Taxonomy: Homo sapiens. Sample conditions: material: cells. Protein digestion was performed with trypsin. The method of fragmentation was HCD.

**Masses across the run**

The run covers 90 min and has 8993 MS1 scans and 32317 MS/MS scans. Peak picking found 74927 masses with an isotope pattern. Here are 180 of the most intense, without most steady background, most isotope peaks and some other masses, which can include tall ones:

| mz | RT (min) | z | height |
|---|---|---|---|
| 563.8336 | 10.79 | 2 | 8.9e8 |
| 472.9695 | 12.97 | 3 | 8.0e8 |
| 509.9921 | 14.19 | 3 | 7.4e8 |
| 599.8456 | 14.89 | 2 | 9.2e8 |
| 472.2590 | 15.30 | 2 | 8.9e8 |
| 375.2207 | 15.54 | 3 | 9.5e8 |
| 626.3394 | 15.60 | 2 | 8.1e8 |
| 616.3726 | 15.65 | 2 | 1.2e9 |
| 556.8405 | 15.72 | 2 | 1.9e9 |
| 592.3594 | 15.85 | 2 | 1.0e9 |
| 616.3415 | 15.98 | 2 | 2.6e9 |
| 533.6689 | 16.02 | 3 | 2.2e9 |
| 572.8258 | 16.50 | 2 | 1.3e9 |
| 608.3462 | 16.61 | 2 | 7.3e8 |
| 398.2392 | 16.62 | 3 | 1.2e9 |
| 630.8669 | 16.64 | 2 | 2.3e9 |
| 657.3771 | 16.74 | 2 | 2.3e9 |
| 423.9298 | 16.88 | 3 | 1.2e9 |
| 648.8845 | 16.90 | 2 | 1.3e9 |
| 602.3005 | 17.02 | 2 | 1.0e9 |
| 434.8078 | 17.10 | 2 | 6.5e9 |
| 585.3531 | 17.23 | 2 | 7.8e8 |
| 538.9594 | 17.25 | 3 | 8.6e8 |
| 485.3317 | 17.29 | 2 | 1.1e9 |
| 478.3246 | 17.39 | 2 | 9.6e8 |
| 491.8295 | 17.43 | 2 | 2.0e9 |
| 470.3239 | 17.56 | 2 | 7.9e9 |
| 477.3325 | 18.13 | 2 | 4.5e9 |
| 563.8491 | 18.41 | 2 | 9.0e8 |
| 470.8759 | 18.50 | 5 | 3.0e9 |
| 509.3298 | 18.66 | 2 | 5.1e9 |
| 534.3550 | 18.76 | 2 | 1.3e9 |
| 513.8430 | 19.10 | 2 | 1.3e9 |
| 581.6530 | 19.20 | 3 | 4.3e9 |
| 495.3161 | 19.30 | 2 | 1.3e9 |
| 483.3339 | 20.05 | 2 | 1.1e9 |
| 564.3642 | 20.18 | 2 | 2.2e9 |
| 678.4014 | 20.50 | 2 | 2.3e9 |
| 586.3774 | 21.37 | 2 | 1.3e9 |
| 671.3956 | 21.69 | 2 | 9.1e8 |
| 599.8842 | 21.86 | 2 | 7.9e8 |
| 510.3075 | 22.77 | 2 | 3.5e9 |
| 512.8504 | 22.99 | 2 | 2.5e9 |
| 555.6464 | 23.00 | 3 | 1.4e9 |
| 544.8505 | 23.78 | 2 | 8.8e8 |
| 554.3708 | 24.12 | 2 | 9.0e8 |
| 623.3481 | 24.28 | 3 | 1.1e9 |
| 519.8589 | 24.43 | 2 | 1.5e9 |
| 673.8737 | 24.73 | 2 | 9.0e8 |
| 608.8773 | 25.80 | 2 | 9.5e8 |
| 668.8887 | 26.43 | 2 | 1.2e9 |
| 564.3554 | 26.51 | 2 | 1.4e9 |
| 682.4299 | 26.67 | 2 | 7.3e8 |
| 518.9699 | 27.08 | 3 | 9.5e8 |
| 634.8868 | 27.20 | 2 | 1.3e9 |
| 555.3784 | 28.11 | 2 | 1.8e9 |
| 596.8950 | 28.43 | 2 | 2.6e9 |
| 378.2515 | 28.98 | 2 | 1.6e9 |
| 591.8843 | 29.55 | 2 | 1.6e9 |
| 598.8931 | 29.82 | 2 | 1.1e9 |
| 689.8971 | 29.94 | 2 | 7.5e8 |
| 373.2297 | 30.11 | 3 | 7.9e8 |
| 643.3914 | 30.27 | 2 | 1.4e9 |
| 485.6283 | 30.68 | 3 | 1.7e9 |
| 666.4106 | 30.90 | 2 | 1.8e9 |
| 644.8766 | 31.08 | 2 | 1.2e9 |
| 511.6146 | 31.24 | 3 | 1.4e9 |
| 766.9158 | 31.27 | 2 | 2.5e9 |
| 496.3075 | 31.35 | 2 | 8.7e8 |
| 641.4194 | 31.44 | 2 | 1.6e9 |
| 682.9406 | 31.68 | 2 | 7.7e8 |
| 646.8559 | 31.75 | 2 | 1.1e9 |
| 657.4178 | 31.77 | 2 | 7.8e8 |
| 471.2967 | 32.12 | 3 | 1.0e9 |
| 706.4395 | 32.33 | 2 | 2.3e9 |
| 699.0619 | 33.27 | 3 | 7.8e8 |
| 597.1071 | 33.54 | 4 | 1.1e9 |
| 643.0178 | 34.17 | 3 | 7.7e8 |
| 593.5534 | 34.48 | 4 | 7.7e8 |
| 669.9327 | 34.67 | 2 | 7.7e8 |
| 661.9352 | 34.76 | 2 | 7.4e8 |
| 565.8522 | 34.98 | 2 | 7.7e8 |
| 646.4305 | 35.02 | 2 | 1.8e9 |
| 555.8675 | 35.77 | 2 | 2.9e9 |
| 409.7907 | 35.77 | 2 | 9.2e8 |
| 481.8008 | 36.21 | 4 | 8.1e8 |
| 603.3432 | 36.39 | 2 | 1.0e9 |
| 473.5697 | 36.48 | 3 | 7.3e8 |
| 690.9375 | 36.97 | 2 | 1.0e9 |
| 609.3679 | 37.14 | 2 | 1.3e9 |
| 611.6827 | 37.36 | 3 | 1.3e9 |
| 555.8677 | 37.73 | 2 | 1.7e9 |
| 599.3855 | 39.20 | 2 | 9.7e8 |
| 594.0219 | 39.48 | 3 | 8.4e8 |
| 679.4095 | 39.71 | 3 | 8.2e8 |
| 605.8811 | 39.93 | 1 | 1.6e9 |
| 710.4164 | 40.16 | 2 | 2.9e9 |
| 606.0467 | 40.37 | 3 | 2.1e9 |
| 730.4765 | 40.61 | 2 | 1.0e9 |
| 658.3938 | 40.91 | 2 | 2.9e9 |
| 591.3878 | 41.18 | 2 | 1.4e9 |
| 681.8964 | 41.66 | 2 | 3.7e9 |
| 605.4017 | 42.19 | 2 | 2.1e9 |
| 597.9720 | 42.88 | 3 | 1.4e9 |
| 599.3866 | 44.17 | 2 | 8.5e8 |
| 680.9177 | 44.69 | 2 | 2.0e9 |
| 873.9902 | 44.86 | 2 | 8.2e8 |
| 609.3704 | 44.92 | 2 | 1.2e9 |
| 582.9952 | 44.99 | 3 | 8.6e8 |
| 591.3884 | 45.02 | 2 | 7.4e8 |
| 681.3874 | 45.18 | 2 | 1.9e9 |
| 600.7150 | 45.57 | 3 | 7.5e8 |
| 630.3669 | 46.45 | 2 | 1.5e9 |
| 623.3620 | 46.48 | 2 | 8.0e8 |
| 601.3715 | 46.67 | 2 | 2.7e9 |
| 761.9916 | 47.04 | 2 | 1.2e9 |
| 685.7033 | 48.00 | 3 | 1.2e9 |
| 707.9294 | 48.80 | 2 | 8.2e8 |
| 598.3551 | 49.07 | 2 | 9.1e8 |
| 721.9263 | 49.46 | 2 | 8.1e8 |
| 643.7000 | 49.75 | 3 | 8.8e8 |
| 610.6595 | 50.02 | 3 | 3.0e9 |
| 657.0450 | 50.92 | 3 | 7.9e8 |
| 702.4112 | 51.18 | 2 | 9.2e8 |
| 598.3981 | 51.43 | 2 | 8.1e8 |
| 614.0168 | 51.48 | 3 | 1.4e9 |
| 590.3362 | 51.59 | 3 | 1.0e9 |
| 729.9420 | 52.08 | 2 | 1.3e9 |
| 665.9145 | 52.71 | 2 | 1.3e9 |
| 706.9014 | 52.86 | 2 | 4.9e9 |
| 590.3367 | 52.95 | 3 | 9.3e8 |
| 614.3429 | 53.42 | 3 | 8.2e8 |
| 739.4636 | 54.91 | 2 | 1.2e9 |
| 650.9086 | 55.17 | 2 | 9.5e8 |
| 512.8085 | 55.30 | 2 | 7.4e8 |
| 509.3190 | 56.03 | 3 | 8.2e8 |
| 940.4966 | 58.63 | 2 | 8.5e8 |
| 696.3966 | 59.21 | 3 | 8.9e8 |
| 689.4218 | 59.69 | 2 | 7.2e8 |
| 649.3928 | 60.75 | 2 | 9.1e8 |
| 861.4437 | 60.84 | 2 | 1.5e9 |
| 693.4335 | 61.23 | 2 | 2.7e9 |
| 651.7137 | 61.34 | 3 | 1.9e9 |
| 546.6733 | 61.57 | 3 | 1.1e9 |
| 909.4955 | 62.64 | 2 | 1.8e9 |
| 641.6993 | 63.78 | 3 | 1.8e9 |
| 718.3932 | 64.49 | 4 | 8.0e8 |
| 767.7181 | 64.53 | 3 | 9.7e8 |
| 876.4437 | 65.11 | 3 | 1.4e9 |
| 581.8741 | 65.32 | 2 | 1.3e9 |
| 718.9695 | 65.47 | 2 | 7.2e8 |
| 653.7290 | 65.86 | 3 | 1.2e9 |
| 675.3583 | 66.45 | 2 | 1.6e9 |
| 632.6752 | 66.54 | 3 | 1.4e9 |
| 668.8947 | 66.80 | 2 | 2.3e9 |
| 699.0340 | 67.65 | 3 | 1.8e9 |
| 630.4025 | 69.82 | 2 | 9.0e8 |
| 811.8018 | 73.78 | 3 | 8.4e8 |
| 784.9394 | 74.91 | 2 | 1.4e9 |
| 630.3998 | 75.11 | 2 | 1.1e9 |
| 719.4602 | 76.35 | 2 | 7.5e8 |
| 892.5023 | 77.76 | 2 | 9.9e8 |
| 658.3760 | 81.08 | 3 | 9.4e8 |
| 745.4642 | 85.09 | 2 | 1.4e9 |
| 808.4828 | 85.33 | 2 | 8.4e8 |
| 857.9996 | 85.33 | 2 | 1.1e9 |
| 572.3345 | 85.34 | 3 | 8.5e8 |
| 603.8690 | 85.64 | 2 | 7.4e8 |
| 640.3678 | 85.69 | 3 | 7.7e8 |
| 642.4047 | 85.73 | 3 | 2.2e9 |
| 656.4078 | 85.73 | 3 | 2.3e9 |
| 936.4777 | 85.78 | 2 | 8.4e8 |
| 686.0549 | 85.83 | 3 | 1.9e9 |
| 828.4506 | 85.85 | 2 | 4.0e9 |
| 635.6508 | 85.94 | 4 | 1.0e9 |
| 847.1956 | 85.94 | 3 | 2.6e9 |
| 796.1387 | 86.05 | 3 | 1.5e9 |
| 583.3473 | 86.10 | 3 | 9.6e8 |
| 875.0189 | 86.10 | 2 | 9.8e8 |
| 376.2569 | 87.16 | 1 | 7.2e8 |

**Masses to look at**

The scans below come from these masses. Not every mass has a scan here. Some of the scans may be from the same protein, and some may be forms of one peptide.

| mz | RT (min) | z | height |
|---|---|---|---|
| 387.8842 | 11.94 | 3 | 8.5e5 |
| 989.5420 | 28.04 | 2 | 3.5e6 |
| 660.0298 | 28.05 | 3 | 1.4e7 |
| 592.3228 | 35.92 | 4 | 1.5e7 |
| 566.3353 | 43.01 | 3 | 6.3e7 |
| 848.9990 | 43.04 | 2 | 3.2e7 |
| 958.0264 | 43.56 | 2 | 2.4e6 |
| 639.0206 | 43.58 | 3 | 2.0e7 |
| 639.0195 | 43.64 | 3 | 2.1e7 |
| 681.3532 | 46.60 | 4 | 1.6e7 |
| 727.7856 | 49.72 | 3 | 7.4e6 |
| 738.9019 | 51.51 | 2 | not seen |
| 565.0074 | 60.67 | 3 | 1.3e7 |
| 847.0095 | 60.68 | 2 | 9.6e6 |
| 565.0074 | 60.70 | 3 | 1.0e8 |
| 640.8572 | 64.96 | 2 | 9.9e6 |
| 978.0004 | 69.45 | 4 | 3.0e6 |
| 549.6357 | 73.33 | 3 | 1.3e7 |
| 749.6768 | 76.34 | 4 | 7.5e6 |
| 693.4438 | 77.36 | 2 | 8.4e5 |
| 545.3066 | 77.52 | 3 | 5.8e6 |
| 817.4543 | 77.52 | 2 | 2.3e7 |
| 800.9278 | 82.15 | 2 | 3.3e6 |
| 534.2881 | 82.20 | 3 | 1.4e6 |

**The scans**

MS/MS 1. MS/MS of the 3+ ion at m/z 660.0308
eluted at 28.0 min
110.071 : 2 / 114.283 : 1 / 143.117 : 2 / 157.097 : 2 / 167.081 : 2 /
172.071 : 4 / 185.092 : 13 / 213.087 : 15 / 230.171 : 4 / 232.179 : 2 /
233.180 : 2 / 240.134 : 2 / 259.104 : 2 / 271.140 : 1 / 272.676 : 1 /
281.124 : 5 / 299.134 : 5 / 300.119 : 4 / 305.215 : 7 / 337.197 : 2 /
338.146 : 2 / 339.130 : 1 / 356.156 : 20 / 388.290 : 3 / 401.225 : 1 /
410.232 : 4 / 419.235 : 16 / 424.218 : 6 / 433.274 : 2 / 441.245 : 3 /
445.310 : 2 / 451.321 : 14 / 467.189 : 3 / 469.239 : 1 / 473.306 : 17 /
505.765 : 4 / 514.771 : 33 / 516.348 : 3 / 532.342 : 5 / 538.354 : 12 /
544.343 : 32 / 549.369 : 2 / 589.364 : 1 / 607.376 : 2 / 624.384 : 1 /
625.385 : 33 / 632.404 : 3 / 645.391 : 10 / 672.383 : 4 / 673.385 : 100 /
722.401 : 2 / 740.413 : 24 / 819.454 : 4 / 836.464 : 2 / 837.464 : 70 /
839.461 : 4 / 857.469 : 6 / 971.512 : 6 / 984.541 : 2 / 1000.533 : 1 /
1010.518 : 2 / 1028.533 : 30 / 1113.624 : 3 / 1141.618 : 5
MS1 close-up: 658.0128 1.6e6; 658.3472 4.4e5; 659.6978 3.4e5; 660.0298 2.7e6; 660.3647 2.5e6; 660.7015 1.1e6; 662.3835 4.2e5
Peptide call: [TMTpro]-PAAEPSNGIPDSSK[TMTpro] (99%)
Explained peaks: 157.097 is internal-PS-CO, 167.081 is internal-PS-H2O, 172.071 is internal-NG, 185.092 is internal-PS, 213.087 is internal-PD, 259.104 is internal-SNG, 281.124 is internal-PSN-H2O, 299.134 is internal-PSN, 300.119 is internal-PDS, 305.215 is cleaved tag, 356.156 is internal-PSNG, 410.232 is y5-H2O++, 419.235 is y5++, 445.310 is a2, 451.321 is y1, 469.239 is internal-PSNGI, 473.306 is b2, 516.348 is a3, 538.354 is y2, 544.343 is b3, 607.376 is y3-H2O, 625.385 is y3, 645.391 is a4, 673.385 is b4, 722.401 is y4-H2O, 740.413 is y4, 819.454 is y5-H2O, 837.464 is y5, 839.461 is b6-H2O, 857.469 is b6, 971.512 is b7, 1000.533 is a8, 1010.518 is b8-H2O, 1028.533 is b8, 1113.624 is a9, 1141.618 is b9

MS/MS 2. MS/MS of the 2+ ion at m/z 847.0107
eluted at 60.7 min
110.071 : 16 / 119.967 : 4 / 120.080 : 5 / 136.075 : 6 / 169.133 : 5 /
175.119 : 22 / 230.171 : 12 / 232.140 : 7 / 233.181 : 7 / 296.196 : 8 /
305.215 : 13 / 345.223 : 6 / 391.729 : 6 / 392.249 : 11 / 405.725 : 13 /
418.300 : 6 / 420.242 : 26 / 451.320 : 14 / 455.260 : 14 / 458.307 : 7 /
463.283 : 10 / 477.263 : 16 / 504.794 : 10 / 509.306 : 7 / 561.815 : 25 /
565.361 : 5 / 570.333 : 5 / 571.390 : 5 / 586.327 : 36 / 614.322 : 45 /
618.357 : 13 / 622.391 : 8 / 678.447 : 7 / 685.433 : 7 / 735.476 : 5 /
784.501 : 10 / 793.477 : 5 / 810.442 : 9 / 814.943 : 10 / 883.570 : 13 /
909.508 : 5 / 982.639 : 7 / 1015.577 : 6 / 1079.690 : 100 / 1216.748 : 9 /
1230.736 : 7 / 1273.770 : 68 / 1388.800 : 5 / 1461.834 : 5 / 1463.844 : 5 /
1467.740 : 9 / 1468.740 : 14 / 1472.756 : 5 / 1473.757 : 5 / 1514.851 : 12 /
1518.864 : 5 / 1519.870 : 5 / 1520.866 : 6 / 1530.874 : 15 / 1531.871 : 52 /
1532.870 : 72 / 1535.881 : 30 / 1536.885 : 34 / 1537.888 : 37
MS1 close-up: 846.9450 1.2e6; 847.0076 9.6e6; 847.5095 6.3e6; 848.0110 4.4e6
Peptide call: [TMTpro]-DGHPVVVNILIGR (99%)
Explained peaks: 110.071 is imm. H, 175.119 is y1, 232.140 is y2, 296.196 is internal-PVV, 305.215 is cleaved tag, 345.223 is y3, 392.249 is a1, 420.242 is b1, 455.260 is b6++, 458.307 is y4, 477.263 is b2, 504.794 is b7++, 509.306 is internal-PVVVN, 561.815 is b8++, 571.390 is y5, 586.327 is a3, 614.322 is b3, 618.357 is b9++, 622.391 is internal-PVVVNI, 685.433 is y6, 784.501 is y7, 810.442 is b5, 883.570 is y8, 909.508 is b6, 982.639 is y9, 1079.690 is y10, 1216.748 is y11, 1273.770 is y12

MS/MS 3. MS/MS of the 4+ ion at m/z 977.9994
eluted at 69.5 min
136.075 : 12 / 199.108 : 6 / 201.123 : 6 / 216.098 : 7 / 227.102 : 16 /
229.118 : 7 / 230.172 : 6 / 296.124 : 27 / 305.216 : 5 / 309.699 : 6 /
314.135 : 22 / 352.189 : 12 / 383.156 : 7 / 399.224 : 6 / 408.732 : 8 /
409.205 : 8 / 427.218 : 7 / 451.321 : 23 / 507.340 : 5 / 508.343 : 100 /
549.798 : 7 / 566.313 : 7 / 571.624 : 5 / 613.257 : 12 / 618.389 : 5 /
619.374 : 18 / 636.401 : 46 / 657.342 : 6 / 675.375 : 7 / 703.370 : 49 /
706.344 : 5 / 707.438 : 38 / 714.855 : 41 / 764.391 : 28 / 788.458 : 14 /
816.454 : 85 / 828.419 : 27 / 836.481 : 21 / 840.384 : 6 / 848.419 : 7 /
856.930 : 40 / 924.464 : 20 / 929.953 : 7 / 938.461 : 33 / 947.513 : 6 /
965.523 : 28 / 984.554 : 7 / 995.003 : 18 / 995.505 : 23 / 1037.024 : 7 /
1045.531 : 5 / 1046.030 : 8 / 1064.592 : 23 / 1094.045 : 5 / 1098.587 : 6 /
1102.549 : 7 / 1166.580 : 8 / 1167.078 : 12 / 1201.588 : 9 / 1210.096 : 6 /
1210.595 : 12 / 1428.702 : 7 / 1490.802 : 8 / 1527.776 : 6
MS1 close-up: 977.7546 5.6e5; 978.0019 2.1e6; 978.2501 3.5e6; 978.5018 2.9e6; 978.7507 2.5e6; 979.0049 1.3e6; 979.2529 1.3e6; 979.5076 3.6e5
Peptide call: [TMTpro]-SSSHLPANSQDVQGYITNQSPESIVEEAQGK[TMTpro] (99%)
Explained peaks: 136.075 is imm. Y, 199.108 is internal-PE-CO, 201.123 is internal-SI, 216.098 is internal-SQ, 227.102 is internal-PE, 229.118 is internal-VE, 296.124 is internal-SPE-H2O, 305.216 is cleaved tag, 314.135 is internal-SPE, 352.189 is b4++, 408.732 is b5++, 427.218 is internal-PESI, 451.321 is y1, 508.343 is y2, 549.798 is b8++, 566.313 is b3, 613.257 is internal-PANSQD, 618.389 is y3-H2O, 619.374 is y3-NH3, 636.401 is y3, 657.342 is b10++, 675.375 is a4, 703.370 is b4, 706.344 is b11-NH3++, 707.438 is y4, 714.855 is b11++, 764.391 is b12++, 788.458 is a5, 816.454 is b5, 828.419 is b13++, 836.481 is y5, 848.419 is b14-NH3++, 856.930 is b14++, 929.953 is b15-NH3++, 938.461 is b15++, 947.513 is y6-H2O, 965.523 is y6, 984.554 is b7, 995.003 is b16++, 995.505 is b16++ isotope, 1037.024 is b17-NH3++, 1045.531 is b17++, 1046.030 is b17++ isotope, 1064.592 is y7, 1094.045 is b18-NH3++, 1098.587 is b8, 1102.549 is b18++, 1166.580 is b19++, 1167.078 is b19++ isotope, 1201.588 is b20-NH3++, 1210.096 is b20++, 1210.595 is b20++ isotope, 1428.702 is b11, 1490.802 is y11, 1527.776 is b12

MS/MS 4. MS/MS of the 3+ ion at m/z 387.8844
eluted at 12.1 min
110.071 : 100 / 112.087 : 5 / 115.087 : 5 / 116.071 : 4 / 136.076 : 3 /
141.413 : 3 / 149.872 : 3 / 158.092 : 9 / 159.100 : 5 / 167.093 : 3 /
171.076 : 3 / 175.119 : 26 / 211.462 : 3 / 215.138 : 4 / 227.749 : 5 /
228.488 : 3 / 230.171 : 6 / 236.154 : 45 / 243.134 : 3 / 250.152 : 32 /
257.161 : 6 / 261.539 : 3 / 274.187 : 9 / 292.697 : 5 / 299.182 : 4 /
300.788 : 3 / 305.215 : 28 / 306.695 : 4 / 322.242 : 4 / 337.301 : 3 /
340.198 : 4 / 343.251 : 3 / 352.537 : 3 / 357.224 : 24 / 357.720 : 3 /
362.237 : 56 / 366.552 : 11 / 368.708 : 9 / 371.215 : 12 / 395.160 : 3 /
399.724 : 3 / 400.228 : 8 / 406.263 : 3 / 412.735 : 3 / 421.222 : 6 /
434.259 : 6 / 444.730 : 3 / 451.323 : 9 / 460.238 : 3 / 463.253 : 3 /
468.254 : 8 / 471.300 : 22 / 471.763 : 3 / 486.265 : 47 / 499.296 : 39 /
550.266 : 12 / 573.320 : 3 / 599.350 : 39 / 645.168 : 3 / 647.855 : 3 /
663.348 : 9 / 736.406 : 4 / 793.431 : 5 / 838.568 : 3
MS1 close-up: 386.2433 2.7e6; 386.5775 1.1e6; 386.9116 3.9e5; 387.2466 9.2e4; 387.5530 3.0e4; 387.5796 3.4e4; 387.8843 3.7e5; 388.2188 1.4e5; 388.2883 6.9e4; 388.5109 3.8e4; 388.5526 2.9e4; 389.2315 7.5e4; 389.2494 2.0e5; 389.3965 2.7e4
Peptide call: [TMTpro]-GHLEM[Oxidation]VR (99%)
Explained peaks: 110.071 is imm. H, 112.087 is imm. R-NH3, 158.092 is y1-NH3, 175.119 is y1, 215.138 is internal-LE-CO, 243.134 is internal-LE, 250.152 is b2++, 257.161 is y2-NH3, 274.187 is y2, 305.215 is cleaved tag, 306.695 is b3++, 357.224 is y3-CH4SO, 362.237 is b1, 366.552 is p-CH4SO+++, 371.215 is b4++, 421.222 is y3, 444.730 is b5++, 471.300 is a2, 486.265 is y4-CH4SO, 499.296 is b2, 550.266 is y4, 599.350 is y5-CH4SO, 663.348 is y5

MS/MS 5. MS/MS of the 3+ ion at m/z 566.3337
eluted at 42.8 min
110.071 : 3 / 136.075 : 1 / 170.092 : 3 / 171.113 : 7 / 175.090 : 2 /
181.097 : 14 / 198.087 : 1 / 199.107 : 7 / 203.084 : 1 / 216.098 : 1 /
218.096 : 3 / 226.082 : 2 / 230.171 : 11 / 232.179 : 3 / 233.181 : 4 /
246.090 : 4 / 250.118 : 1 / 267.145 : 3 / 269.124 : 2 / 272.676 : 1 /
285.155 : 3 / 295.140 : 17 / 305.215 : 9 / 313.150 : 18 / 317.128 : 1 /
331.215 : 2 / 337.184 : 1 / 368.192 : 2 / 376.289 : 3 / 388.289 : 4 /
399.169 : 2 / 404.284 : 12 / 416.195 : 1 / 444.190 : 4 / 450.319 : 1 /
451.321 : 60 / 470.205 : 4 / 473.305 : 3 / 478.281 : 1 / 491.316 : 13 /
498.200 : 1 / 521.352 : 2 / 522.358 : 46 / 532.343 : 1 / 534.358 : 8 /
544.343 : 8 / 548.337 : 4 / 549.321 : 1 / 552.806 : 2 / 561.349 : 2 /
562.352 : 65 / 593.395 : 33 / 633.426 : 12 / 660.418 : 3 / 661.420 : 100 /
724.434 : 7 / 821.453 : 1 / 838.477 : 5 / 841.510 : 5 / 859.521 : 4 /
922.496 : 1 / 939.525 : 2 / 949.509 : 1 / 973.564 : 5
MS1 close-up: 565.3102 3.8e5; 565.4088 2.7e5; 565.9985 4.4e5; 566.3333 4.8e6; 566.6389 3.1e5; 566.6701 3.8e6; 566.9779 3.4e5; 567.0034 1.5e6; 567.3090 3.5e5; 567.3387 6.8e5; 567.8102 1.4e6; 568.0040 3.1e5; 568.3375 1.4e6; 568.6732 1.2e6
Peptide call: [TMTpro]-VSAVPTNMAAK[TMTpro] (99%)
Explained peaks: 171.113 is internal-AV, 175.090 is internal-MA-CO, 181.097 is internal-PT-H2O, 198.087 is internal-TN-H2O, 199.107 is internal-PT, 203.084 is internal-MA, 216.098 is internal-TN, 218.096 is internal-NM-CO, 246.090 is internal-NM, 295.140 is internal-PTN-H2O, 305.215 is cleaved tag, 313.150 is internal-PTN, 317.128 is internal-NMA, 376.289 is a1, 404.284 is b1, 444.190 is internal-PTNM, 451.321 is y1, 473.305 is b2-H2O, 491.316 is b2, 522.358 is y2, 534.358 is a3, 544.343 is b3-H2O, 562.352 is b3, 593.395 is y3, 633.426 is a4, 661.420 is b4, 724.434 is y4, 821.453 is y5-NH3, 838.477 is y5, 841.510 is b6-H2O, 859.521 is b6, 922.496 is y6-NH3, 939.525 is y6, 973.564 is b7

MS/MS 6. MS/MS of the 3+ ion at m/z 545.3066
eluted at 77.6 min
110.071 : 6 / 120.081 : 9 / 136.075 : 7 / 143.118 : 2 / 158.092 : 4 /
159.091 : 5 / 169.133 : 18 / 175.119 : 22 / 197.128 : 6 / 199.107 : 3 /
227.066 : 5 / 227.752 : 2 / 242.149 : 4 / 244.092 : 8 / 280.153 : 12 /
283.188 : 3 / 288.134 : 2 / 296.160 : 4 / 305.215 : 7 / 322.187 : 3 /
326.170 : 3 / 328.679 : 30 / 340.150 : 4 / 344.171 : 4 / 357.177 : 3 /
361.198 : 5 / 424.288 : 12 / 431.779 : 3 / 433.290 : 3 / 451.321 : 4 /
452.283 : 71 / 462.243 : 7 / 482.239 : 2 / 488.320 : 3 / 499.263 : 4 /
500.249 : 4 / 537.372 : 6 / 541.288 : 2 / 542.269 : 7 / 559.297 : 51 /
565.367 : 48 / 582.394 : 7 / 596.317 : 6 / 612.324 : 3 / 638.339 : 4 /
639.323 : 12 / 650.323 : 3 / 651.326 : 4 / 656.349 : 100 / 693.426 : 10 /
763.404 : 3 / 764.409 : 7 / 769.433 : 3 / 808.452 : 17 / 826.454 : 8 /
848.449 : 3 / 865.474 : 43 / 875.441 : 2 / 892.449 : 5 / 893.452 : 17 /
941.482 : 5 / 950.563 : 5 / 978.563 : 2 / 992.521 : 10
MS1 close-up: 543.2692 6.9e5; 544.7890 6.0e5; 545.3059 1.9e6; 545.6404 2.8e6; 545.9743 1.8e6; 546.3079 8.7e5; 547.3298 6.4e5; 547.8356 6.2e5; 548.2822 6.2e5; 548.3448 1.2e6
Peptide call: [TMTpro]-FLQDGLPPTWR (99%)
Explained peaks: 120.081 is imm. F, 158.092 is y1-NH3, 159.091 is imm. W, 175.119 is y1, 199.107 is internal-PT, 242.149 is internal-LQ, 244.092 is internal-QD, 280.153 is y4++, 288.134 is internal-TW, 296.160 is internal-PPT, 305.215 is cleaved tag, 328.679 is y5++, 344.171 is y2-NH3, 357.177 is internal-LQD, 361.198 is y2, 424.288 is a1, 452.283 is b1, 462.243 is y3, 482.239 is internal-PPTW, 537.372 is a2, 541.288 is y4-H2O, 542.269 is y4-NH3, 559.297 is y4, 565.367 is b2, 638.339 is y5-H2O, 639.323 is y5-NH3, 656.349 is y5, 693.426 is b3, 769.433 is y6, 808.452 is b4, 826.454 is y7, 848.449 is b5-NH3, 865.474 is b5, 941.482 is y8, 950.563 is a6, 978.563 is b6

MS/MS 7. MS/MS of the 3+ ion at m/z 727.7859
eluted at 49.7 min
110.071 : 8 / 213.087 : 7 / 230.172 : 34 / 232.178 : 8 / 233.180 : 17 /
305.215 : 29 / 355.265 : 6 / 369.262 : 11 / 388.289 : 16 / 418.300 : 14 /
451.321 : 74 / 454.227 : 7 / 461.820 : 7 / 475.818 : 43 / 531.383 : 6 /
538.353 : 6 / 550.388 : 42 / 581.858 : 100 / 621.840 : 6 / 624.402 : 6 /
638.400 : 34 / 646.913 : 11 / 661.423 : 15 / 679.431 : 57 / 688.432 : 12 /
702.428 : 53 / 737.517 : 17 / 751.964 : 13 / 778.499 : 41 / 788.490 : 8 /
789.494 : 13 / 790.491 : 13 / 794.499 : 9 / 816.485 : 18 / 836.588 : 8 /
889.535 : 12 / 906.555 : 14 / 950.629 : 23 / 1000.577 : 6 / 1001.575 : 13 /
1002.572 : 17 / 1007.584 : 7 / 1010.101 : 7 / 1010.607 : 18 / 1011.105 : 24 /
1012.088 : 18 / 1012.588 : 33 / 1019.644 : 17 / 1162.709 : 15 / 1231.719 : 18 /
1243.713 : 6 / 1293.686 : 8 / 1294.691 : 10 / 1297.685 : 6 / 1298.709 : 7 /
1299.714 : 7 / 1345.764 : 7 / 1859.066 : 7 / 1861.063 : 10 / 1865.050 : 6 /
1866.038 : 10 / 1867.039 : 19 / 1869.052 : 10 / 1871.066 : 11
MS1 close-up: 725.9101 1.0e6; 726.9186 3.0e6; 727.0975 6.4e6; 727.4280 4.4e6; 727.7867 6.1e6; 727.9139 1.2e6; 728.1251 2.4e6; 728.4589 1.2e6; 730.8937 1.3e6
Peptide call: [TMTpro]-K[TMTpro]VNPDLQVEVK[TMTpro] (99%)
Explained peaks: 213.087 is internal-PD, 305.215 is cleaved tag, 369.262 is b1++, 451.321 is y1, 454.227 is internal-PDLQ, 475.818 is b3++, 550.388 is y2, 581.858 is b5++, 638.400 is b6++, 661.423 is y3-H2O, 679.431 is y3, 702.428 is b7++, 737.517 is b1, 751.964 is b8++, 778.499 is y4, 816.485 is b9++, 836.588 is b2, 889.535 is y5-NH3, 906.555 is y5, 950.629 is b3, 1019.644 is y6, 1162.709 is b5, 1231.719 is y8, 1345.764 is y9

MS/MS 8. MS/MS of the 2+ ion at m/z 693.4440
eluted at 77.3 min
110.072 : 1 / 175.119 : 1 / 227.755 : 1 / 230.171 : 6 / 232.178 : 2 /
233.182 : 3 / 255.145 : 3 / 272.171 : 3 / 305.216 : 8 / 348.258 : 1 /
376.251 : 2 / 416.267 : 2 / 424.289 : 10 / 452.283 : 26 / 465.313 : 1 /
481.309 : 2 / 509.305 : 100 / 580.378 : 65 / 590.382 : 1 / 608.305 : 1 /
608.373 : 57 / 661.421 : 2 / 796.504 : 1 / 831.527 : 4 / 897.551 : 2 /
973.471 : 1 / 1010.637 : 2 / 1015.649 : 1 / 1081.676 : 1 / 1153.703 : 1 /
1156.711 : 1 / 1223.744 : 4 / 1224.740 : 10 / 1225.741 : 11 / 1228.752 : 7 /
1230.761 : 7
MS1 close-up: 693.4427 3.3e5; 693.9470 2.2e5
Peptide call: [TMTpro]-ALTALGLAVPR (90%)
Explained peaks: 175.119 is y1, 255.145 is y2-NH3, 272.171 is y2, 305.216 is cleaved tag, 348.258 is a1, 376.251 is b1, 590.382 is b3, 661.421 is b4, 796.504 is y8, 831.527 is b6, 897.551 is y9, 1010.637 is y10, 1015.649 is b8

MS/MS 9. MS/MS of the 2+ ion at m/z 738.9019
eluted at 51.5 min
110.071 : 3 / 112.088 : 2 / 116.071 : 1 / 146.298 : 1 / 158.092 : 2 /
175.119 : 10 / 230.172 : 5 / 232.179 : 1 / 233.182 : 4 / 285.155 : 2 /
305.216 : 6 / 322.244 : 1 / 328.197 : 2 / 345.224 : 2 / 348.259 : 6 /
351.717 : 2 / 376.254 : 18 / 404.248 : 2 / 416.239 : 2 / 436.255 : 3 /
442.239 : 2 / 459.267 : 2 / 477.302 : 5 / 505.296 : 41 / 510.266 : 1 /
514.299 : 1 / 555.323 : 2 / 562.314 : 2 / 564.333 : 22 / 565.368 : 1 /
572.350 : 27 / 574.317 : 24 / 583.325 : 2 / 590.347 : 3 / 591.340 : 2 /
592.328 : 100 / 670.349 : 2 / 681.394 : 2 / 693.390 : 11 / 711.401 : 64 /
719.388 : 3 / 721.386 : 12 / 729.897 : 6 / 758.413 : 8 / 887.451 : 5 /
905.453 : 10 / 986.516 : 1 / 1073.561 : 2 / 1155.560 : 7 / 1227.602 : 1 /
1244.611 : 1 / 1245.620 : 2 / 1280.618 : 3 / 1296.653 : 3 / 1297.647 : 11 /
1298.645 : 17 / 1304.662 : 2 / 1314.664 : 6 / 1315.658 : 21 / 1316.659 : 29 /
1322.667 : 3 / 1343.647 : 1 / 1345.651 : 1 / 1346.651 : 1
Peptide call: [TMTpro]-Q[Deamidated]GVEADINGLR (95%)
Explained peaks: 112.088 is imm. R-NH3, 158.092 is y1-NH3, 175.119 is y1, 305.216 is cleaved tag, 328.197 is y3-NH3, 345.224 is y3, 442.239 is y4-NH3, 459.267 is y4, 555.323 is y5-NH3, 572.350 is y5, 590.347 is b3, 670.349 is y6-NH3, 719.388 is b4, 729.897 is p-H2O++, 758.413 is y7, 887.451 is y8, 905.453 is b6, 986.516 is y9

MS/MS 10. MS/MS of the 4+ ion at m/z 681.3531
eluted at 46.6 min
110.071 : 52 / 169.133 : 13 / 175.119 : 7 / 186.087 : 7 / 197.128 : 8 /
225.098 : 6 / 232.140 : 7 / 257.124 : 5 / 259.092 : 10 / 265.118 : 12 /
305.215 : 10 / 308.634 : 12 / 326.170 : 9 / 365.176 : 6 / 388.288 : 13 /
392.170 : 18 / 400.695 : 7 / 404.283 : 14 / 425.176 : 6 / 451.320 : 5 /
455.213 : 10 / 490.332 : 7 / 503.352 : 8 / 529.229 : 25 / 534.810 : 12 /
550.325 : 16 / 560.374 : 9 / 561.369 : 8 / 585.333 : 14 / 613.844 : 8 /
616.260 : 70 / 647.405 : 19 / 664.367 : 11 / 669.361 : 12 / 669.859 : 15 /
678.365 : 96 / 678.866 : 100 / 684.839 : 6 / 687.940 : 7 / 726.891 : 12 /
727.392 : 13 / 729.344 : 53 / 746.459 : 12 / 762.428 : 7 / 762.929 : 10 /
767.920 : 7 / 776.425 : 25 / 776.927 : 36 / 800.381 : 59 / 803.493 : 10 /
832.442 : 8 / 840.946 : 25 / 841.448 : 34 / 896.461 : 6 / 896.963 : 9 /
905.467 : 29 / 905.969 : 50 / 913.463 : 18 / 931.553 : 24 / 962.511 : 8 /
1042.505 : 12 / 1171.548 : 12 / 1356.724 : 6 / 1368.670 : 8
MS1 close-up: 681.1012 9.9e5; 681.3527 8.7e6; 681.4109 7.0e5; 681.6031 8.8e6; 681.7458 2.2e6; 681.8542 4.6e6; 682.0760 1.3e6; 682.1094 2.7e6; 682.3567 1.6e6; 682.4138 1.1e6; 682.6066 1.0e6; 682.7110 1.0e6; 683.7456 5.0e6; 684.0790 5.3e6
Peptide call: [TMTpro]-VVGSVGQHTGEPVEELALSHC[Carbamidomethyl]GR (99%)
Explained peaks: 110.071 is imm. H, 169.133 is internal-PV-CO, 175.119 is y1, 186.087 is internal-GQ, 197.128 is internal-PV, 225.098 is internal-SH, 232.140 is y2, 259.092 is internal-EE, 265.118 is y4++, 305.215 is cleaved tag, 308.634 is y5++, 326.170 is internal-EPV, 365.176 is y6++, 392.170 is y3, 400.695 is y7++, 404.283 is b1, 425.176 is internal-HTGE, 455.213 is internal-EPVE, 503.352 is b2, 529.229 is y4, 534.810 is b8++, 560.374 is b3, 585.333 is b9++, 613.844 is b10++, 616.260 is y5, 647.405 is b4, 669.361 is b11-H2O++, 669.859 is b11-H2O++ isotope, 678.365 is b11++, 678.866 is b11++ isotope, 726.891 is b12++, 727.392 is b12++ isotope, 729.344 is y6, 776.425 is b13++, 776.927 is b13++ isotope, 800.381 is y7, 803.493 is b6, 840.946 is b14++, 841.448 is b14++ isotope, 896.461 is b15-H2O++, 896.963 is b15-NH3++, 905.467 is b15++, 905.969 is b15++ isotope, 913.463 is y8, 931.553 is b7, 1042.505 is y9, 1171.548 is y10

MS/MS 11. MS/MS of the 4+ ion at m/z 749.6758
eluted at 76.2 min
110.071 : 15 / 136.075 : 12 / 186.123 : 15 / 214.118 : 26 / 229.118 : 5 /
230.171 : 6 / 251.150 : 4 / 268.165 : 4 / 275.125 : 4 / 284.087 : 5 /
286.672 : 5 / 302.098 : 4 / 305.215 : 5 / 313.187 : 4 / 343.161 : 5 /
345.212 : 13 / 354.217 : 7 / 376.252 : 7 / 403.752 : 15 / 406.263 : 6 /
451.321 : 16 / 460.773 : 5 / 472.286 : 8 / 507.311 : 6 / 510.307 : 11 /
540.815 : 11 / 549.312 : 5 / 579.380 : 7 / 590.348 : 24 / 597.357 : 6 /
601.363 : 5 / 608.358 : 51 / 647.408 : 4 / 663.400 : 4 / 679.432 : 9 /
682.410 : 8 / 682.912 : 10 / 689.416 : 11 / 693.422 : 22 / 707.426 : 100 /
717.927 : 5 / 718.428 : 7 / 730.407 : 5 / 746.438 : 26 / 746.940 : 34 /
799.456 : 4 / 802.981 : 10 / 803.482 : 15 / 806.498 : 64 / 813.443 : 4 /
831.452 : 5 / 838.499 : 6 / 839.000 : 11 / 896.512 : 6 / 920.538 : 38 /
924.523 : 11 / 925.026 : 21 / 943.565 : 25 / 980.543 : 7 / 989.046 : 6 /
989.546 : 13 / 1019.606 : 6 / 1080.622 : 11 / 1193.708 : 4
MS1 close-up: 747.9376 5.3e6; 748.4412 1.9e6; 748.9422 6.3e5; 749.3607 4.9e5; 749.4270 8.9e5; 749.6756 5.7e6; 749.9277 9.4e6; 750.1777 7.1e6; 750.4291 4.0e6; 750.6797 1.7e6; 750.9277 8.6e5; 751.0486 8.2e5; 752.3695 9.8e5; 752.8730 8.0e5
Peptide call: [TMTpro]-TTTVVNVEGDALGAGILHHLNQK[TMTpro] (98%)
Explained peaks: 110.071 is imm. H, 186.123 is internal-VN-CO, 214.118 is internal-VN, 229.118 is internal-VE, 251.150 is internal-LH, 275.125 is internal-HH, 284.087 is internal-EGD-H2O, 302.098 is internal-EGD, 305.215 is cleaved tag, 313.187 is internal-VVN, 343.161 is internal-NVE, 406.263 is b1, 451.321 is y1, 472.286 is y5++, 507.311 is b2, 540.815 is y6++, 579.380 is y2, 590.348 is b3-H2O, 597.357 is y7++, 608.358 is b3, 679.432 is a4, 682.410 is y9++, 682.912 is y9++ isotope, 689.416 is b4-H2O, 693.422 is y3, 707.426 is b4, 717.927 is y10++, 718.428 is y10++ isotope, 746.438 is y11++, 746.940 is y11++ isotope, 802.981 is y12++, 803.482 is y12++ isotope, 806.498 is b5, 838.499 is y13++, 839.000 is y13++ isotope, 920.538 is b6, 924.523 is y15++, 925.026 is y15++ isotope, 943.565 is y5, 989.046 is y16++, 989.546 is y16++ isotope, 1019.606 is b7, 1080.622 is y6, 1193.708 is y7

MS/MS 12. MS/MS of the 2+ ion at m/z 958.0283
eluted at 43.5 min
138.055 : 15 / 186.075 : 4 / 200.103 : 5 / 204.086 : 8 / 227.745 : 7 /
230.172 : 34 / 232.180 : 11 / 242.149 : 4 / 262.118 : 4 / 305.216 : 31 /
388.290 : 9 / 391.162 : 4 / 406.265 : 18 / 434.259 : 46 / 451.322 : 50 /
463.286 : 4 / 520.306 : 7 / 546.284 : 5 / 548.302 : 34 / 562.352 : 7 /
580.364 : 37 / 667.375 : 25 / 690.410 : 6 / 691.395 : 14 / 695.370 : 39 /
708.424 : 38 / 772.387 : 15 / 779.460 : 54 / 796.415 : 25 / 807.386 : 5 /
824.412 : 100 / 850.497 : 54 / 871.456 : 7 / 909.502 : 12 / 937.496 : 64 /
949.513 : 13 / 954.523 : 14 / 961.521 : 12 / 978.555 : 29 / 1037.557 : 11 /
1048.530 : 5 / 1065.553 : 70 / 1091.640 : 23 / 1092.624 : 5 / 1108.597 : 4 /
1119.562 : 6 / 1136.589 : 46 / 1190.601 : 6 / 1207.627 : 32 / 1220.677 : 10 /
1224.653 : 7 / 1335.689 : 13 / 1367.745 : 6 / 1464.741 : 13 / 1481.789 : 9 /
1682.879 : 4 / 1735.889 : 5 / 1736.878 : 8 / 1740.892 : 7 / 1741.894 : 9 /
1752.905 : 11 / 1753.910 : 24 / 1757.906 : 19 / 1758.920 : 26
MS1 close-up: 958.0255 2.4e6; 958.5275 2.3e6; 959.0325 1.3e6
Peptide call: [TMTpro]-ENFELQAAQEK[TMTpro] (99%)
Explained peaks: 200.103 is internal-QA, 242.149 is internal-LQ, 262.118 is internal-NF, 305.216 is cleaved tag, 391.162 is internal-NFE, 406.265 is a1, 434.259 is b1, 451.322 is y1, 520.306 is a2, 548.302 is b2, 562.352 is y2-H2O, 580.364 is y2, 667.375 is a3, 690.410 is y3-H2O, 691.395 is y3-NH3, 695.370 is b3, 708.424 is y3, 779.460 is y4, 796.415 is a4, 807.386 is b4-NH3, 824.412 is b4, 850.497 is y5, 909.502 is a5, 937.496 is b5, 949.513 is p-NH3++, 961.521 is y6-NH3, 978.555 is y6, 1037.557 is a6, 1048.530 is b6-NH3, 1065.553 is b6, 1091.640 is y7, 1108.597 is a7, 1119.562 is b7-NH3, 1136.589 is b7, 1190.601 is b8-NH3, 1207.627 is b8, 1220.677 is y8, 1335.689 is b9, 1367.745 is y9, 1464.741 is b10, 1481.789 is y10

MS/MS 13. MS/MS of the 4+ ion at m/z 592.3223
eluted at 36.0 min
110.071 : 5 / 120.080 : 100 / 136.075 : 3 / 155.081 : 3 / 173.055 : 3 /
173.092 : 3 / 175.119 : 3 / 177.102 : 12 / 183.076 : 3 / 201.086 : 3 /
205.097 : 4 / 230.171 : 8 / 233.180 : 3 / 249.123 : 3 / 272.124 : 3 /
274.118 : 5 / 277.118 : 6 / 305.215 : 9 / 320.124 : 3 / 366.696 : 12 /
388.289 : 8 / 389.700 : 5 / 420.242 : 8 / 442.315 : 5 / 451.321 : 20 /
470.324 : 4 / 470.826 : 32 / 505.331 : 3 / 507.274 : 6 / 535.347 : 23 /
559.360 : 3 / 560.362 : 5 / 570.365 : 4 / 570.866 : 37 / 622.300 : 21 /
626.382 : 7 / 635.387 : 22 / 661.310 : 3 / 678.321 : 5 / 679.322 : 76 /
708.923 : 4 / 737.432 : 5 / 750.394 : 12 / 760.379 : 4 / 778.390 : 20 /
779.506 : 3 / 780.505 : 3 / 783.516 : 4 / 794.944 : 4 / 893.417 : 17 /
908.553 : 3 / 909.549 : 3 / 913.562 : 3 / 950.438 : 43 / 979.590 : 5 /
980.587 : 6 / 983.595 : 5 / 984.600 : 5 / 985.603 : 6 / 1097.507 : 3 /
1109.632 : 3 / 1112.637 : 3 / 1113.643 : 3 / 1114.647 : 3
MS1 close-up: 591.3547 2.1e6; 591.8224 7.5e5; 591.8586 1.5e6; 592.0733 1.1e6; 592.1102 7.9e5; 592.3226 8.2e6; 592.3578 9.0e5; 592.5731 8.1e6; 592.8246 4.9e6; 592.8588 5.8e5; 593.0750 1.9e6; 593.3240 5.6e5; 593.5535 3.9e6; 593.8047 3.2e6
Peptide call: [TMTpro]-DSDGVDGFEAEGK[TMTpro]K[TMTpro] (99%)
Explained peaks: 120.080 is imm. F, 173.055 is internal-DG, 173.092 is internal-EA-CO, 177.102 is internal-GF-CO, 183.076 is internal-EA-H2O, 201.086 is internal-EA, 205.097 is internal-GF, 249.123 is internal-FE-CO, 272.124 is internal-DGV, 277.118 is internal-FE, 305.215 is cleaved tag, 320.124 is internal-DGF, 420.242 is b1, 442.315 is y2++, 451.321 is y1, 470.826 is y3++, 507.274 is b2, 535.347 is y4++, 570.866 is y5++, 622.300 is b3, 626.382 is y6-H2O++, 635.387 is y6++, 661.310 is b4-H2O, 679.322 is b4, 708.923 is y7++, 737.432 is y8++, 750.394 is a5, 760.379 is b5-H2O, 778.390 is b5, 794.944 is y9++, 893.417 is b6, 950.438 is b7, 1097.507 is b8

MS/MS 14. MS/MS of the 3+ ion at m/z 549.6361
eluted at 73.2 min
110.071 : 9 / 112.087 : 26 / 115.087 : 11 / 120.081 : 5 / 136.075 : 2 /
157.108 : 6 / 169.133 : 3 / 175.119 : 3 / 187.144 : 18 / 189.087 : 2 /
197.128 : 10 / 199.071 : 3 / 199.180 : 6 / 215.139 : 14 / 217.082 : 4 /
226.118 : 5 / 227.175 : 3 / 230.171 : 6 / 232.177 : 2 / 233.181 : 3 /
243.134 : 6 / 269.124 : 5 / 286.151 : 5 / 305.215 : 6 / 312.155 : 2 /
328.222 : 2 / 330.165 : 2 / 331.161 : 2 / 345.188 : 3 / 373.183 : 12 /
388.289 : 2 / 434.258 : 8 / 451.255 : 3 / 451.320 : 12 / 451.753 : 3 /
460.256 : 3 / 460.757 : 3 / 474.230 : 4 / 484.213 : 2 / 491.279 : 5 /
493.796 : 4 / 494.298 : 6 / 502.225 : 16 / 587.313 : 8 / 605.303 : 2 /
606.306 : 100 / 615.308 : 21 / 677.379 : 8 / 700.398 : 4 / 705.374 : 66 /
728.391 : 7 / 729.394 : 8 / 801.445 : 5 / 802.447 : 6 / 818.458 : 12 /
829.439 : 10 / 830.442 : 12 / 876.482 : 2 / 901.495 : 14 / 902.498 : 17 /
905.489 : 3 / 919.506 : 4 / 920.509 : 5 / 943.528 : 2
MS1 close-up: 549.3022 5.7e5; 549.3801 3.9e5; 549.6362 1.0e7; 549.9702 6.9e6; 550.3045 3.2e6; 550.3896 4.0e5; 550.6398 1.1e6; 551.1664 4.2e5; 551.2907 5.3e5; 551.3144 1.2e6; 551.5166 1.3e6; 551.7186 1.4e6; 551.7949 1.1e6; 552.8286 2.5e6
Peptide call: [TMTpro]-EGDVTSGM[Oxidation]VK[TMTpro] (90%)
Explained peaks: 305.215 is cleaved tag, 434.258 is b1, 451.320 is y1, 491.279 is b2, 606.306 is b3, 677.379 is a4, 705.374 is b4

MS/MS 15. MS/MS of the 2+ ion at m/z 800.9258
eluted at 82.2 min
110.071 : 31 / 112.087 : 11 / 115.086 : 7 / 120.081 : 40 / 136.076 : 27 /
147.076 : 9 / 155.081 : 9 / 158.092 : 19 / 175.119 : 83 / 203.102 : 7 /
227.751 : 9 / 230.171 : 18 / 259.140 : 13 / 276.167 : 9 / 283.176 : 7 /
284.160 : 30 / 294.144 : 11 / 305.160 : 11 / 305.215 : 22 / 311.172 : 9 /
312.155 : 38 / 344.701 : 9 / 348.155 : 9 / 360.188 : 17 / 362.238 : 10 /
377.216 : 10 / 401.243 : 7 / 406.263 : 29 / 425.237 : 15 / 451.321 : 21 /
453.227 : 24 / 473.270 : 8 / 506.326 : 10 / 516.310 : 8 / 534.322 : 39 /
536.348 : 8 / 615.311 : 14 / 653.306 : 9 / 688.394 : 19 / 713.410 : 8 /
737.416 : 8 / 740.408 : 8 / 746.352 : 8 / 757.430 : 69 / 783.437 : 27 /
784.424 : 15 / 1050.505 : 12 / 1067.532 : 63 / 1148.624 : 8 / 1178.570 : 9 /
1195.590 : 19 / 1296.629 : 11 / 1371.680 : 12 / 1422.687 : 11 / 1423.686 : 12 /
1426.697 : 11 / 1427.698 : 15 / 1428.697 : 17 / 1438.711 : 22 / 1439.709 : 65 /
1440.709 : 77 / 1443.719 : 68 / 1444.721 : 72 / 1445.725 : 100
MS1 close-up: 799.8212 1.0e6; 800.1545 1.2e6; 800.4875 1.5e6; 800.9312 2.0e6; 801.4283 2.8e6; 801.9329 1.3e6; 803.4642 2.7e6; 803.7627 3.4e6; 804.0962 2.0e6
Peptide call: [TMTpro]-TQPGLFAEMFR (99%)
Explained peaks: 112.087 is imm. R-NH3, 120.081 is imm. F, 158.092 is y1-NH3, 175.119 is y1, 305.160 is y2-NH3, 305.215 is cleaved tag, 348.155 is internal-FAE, 406.263 is b1, 453.227 is y3, 506.326 is a2, 516.310 is b2-H2O, 534.322 is b2, 615.311 is internal-PGLFAE, 653.306 is y5, 688.394 is b4, 1050.505 is y9-NH3, 1067.532 is y9, 1148.624 is b8, 1178.570 is y10-NH3, 1195.590 is y10

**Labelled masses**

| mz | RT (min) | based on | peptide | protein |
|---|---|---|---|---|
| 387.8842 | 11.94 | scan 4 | [TMTpro]-GHLEM[Oxidation]VR | ANKRD17 |
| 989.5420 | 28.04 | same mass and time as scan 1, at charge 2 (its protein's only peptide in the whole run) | [TMTpro]-PAAEPSNGIPDSSK[TMTpro] | SPATS2 (rests on one peptide) |
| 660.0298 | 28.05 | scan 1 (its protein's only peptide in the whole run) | [TMTpro]-PAAEPSNGIPDSSK[TMTpro] | SPATS2 (rests on one peptide) |
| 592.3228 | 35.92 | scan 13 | [TMTpro]-DSDGVDGFEAEGK[TMTpro]K[TMTpro] | ZFR |
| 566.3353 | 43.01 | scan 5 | [TMTpro]-VSAVPTNMAAK[TMTpro] | ZFR |
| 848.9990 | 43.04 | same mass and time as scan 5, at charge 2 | [TMTpro]-VSAVPTNMAAK[TMTpro] | ZFR |
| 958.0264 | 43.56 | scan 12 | [TMTpro]-ENFELQAAQEK[TMTpro] | ANKRD17 |
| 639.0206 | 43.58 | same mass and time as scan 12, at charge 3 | [TMTpro]-ENFELQAAQEK[TMTpro] | ANKRD17 |
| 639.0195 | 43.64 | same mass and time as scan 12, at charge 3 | [TMTpro]-ENFELQAAQEK[TMTpro] | ANKRD17 |
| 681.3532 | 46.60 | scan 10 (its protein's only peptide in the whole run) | [TMTpro]-VVGSVGQHTGEPVEELALSHC[Carbamidomethyl]GR | WDR55 (rests on one peptide) |
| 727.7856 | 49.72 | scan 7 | [TMTpro]-K[TMTpro]VNPDLQVEVK[TMTpro] | ZFR |
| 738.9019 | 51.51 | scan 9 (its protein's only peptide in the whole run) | [TMTpro]-Q[Deamidated]GVEADINGLR | KRT15 (or a close relative), a contaminant (rests on one peptide) |
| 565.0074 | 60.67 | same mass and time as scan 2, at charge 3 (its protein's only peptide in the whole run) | [TMTpro]-DGHPVVVNILIGR | ILVBL (rests on one peptide) |
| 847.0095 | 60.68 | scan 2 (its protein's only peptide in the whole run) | [TMTpro]-DGHPVVVNILIGR | ILVBL (rests on one peptide) |
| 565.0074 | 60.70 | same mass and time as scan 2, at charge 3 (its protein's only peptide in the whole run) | [TMTpro]-DGHPVVVNILIGR | ILVBL (rests on one peptide) |
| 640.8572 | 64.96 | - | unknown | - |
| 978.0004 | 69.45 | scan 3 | [TMTpro]-SSSHLPANSQDVQGYITNQSPESIVEEAQGK[TMTpro] | ANKRD17 |
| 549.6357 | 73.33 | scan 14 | [TMTpro]-EGDVTSGM[Oxidation]VK[TMTpro] | ZFR |
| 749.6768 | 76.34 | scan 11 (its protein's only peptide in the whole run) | [TMTpro]-TTTVVNVEGDALGAGILHHLNQK[TMTpro] | SLC1A4 (rests on one peptide) |
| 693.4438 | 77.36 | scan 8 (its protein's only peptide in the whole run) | [TMTpro]-ALTALGLAVPR | AFG2B (rests on one peptide) |
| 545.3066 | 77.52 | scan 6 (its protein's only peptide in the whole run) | [TMTpro]-FLQDGLPPTWR | MED27 (rests on one peptide) |
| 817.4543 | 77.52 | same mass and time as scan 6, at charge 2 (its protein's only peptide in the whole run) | [TMTpro]-FLQDGLPPTWR | MED27 (rests on one peptide) |
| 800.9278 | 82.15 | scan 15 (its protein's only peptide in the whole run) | [TMTpro]-TQPGLFAEMFR | PHKA1 (rests on one peptide) |
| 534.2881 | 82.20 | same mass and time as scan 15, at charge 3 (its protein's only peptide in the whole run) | [TMTpro]-TQPGLFAEMFR | PHKA1 (rests on one peptide) |

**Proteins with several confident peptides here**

- Scans 3, 4 and 12: 3 peptides of Ankyrin repeat domain-containing protein 17 (ANKRD17, O75179). These scans cover residues 412-418, 784-814 and 1508-1518 of its 2603 residues.
- Scans 5, 7, 13 and 14: 4 peptides of Zinc finger RNA-binding protein (ZFR, Q96KR1). These scans cover residues 485-495, 613-623, 879-888 and 1053-1066 of its 1074 residues.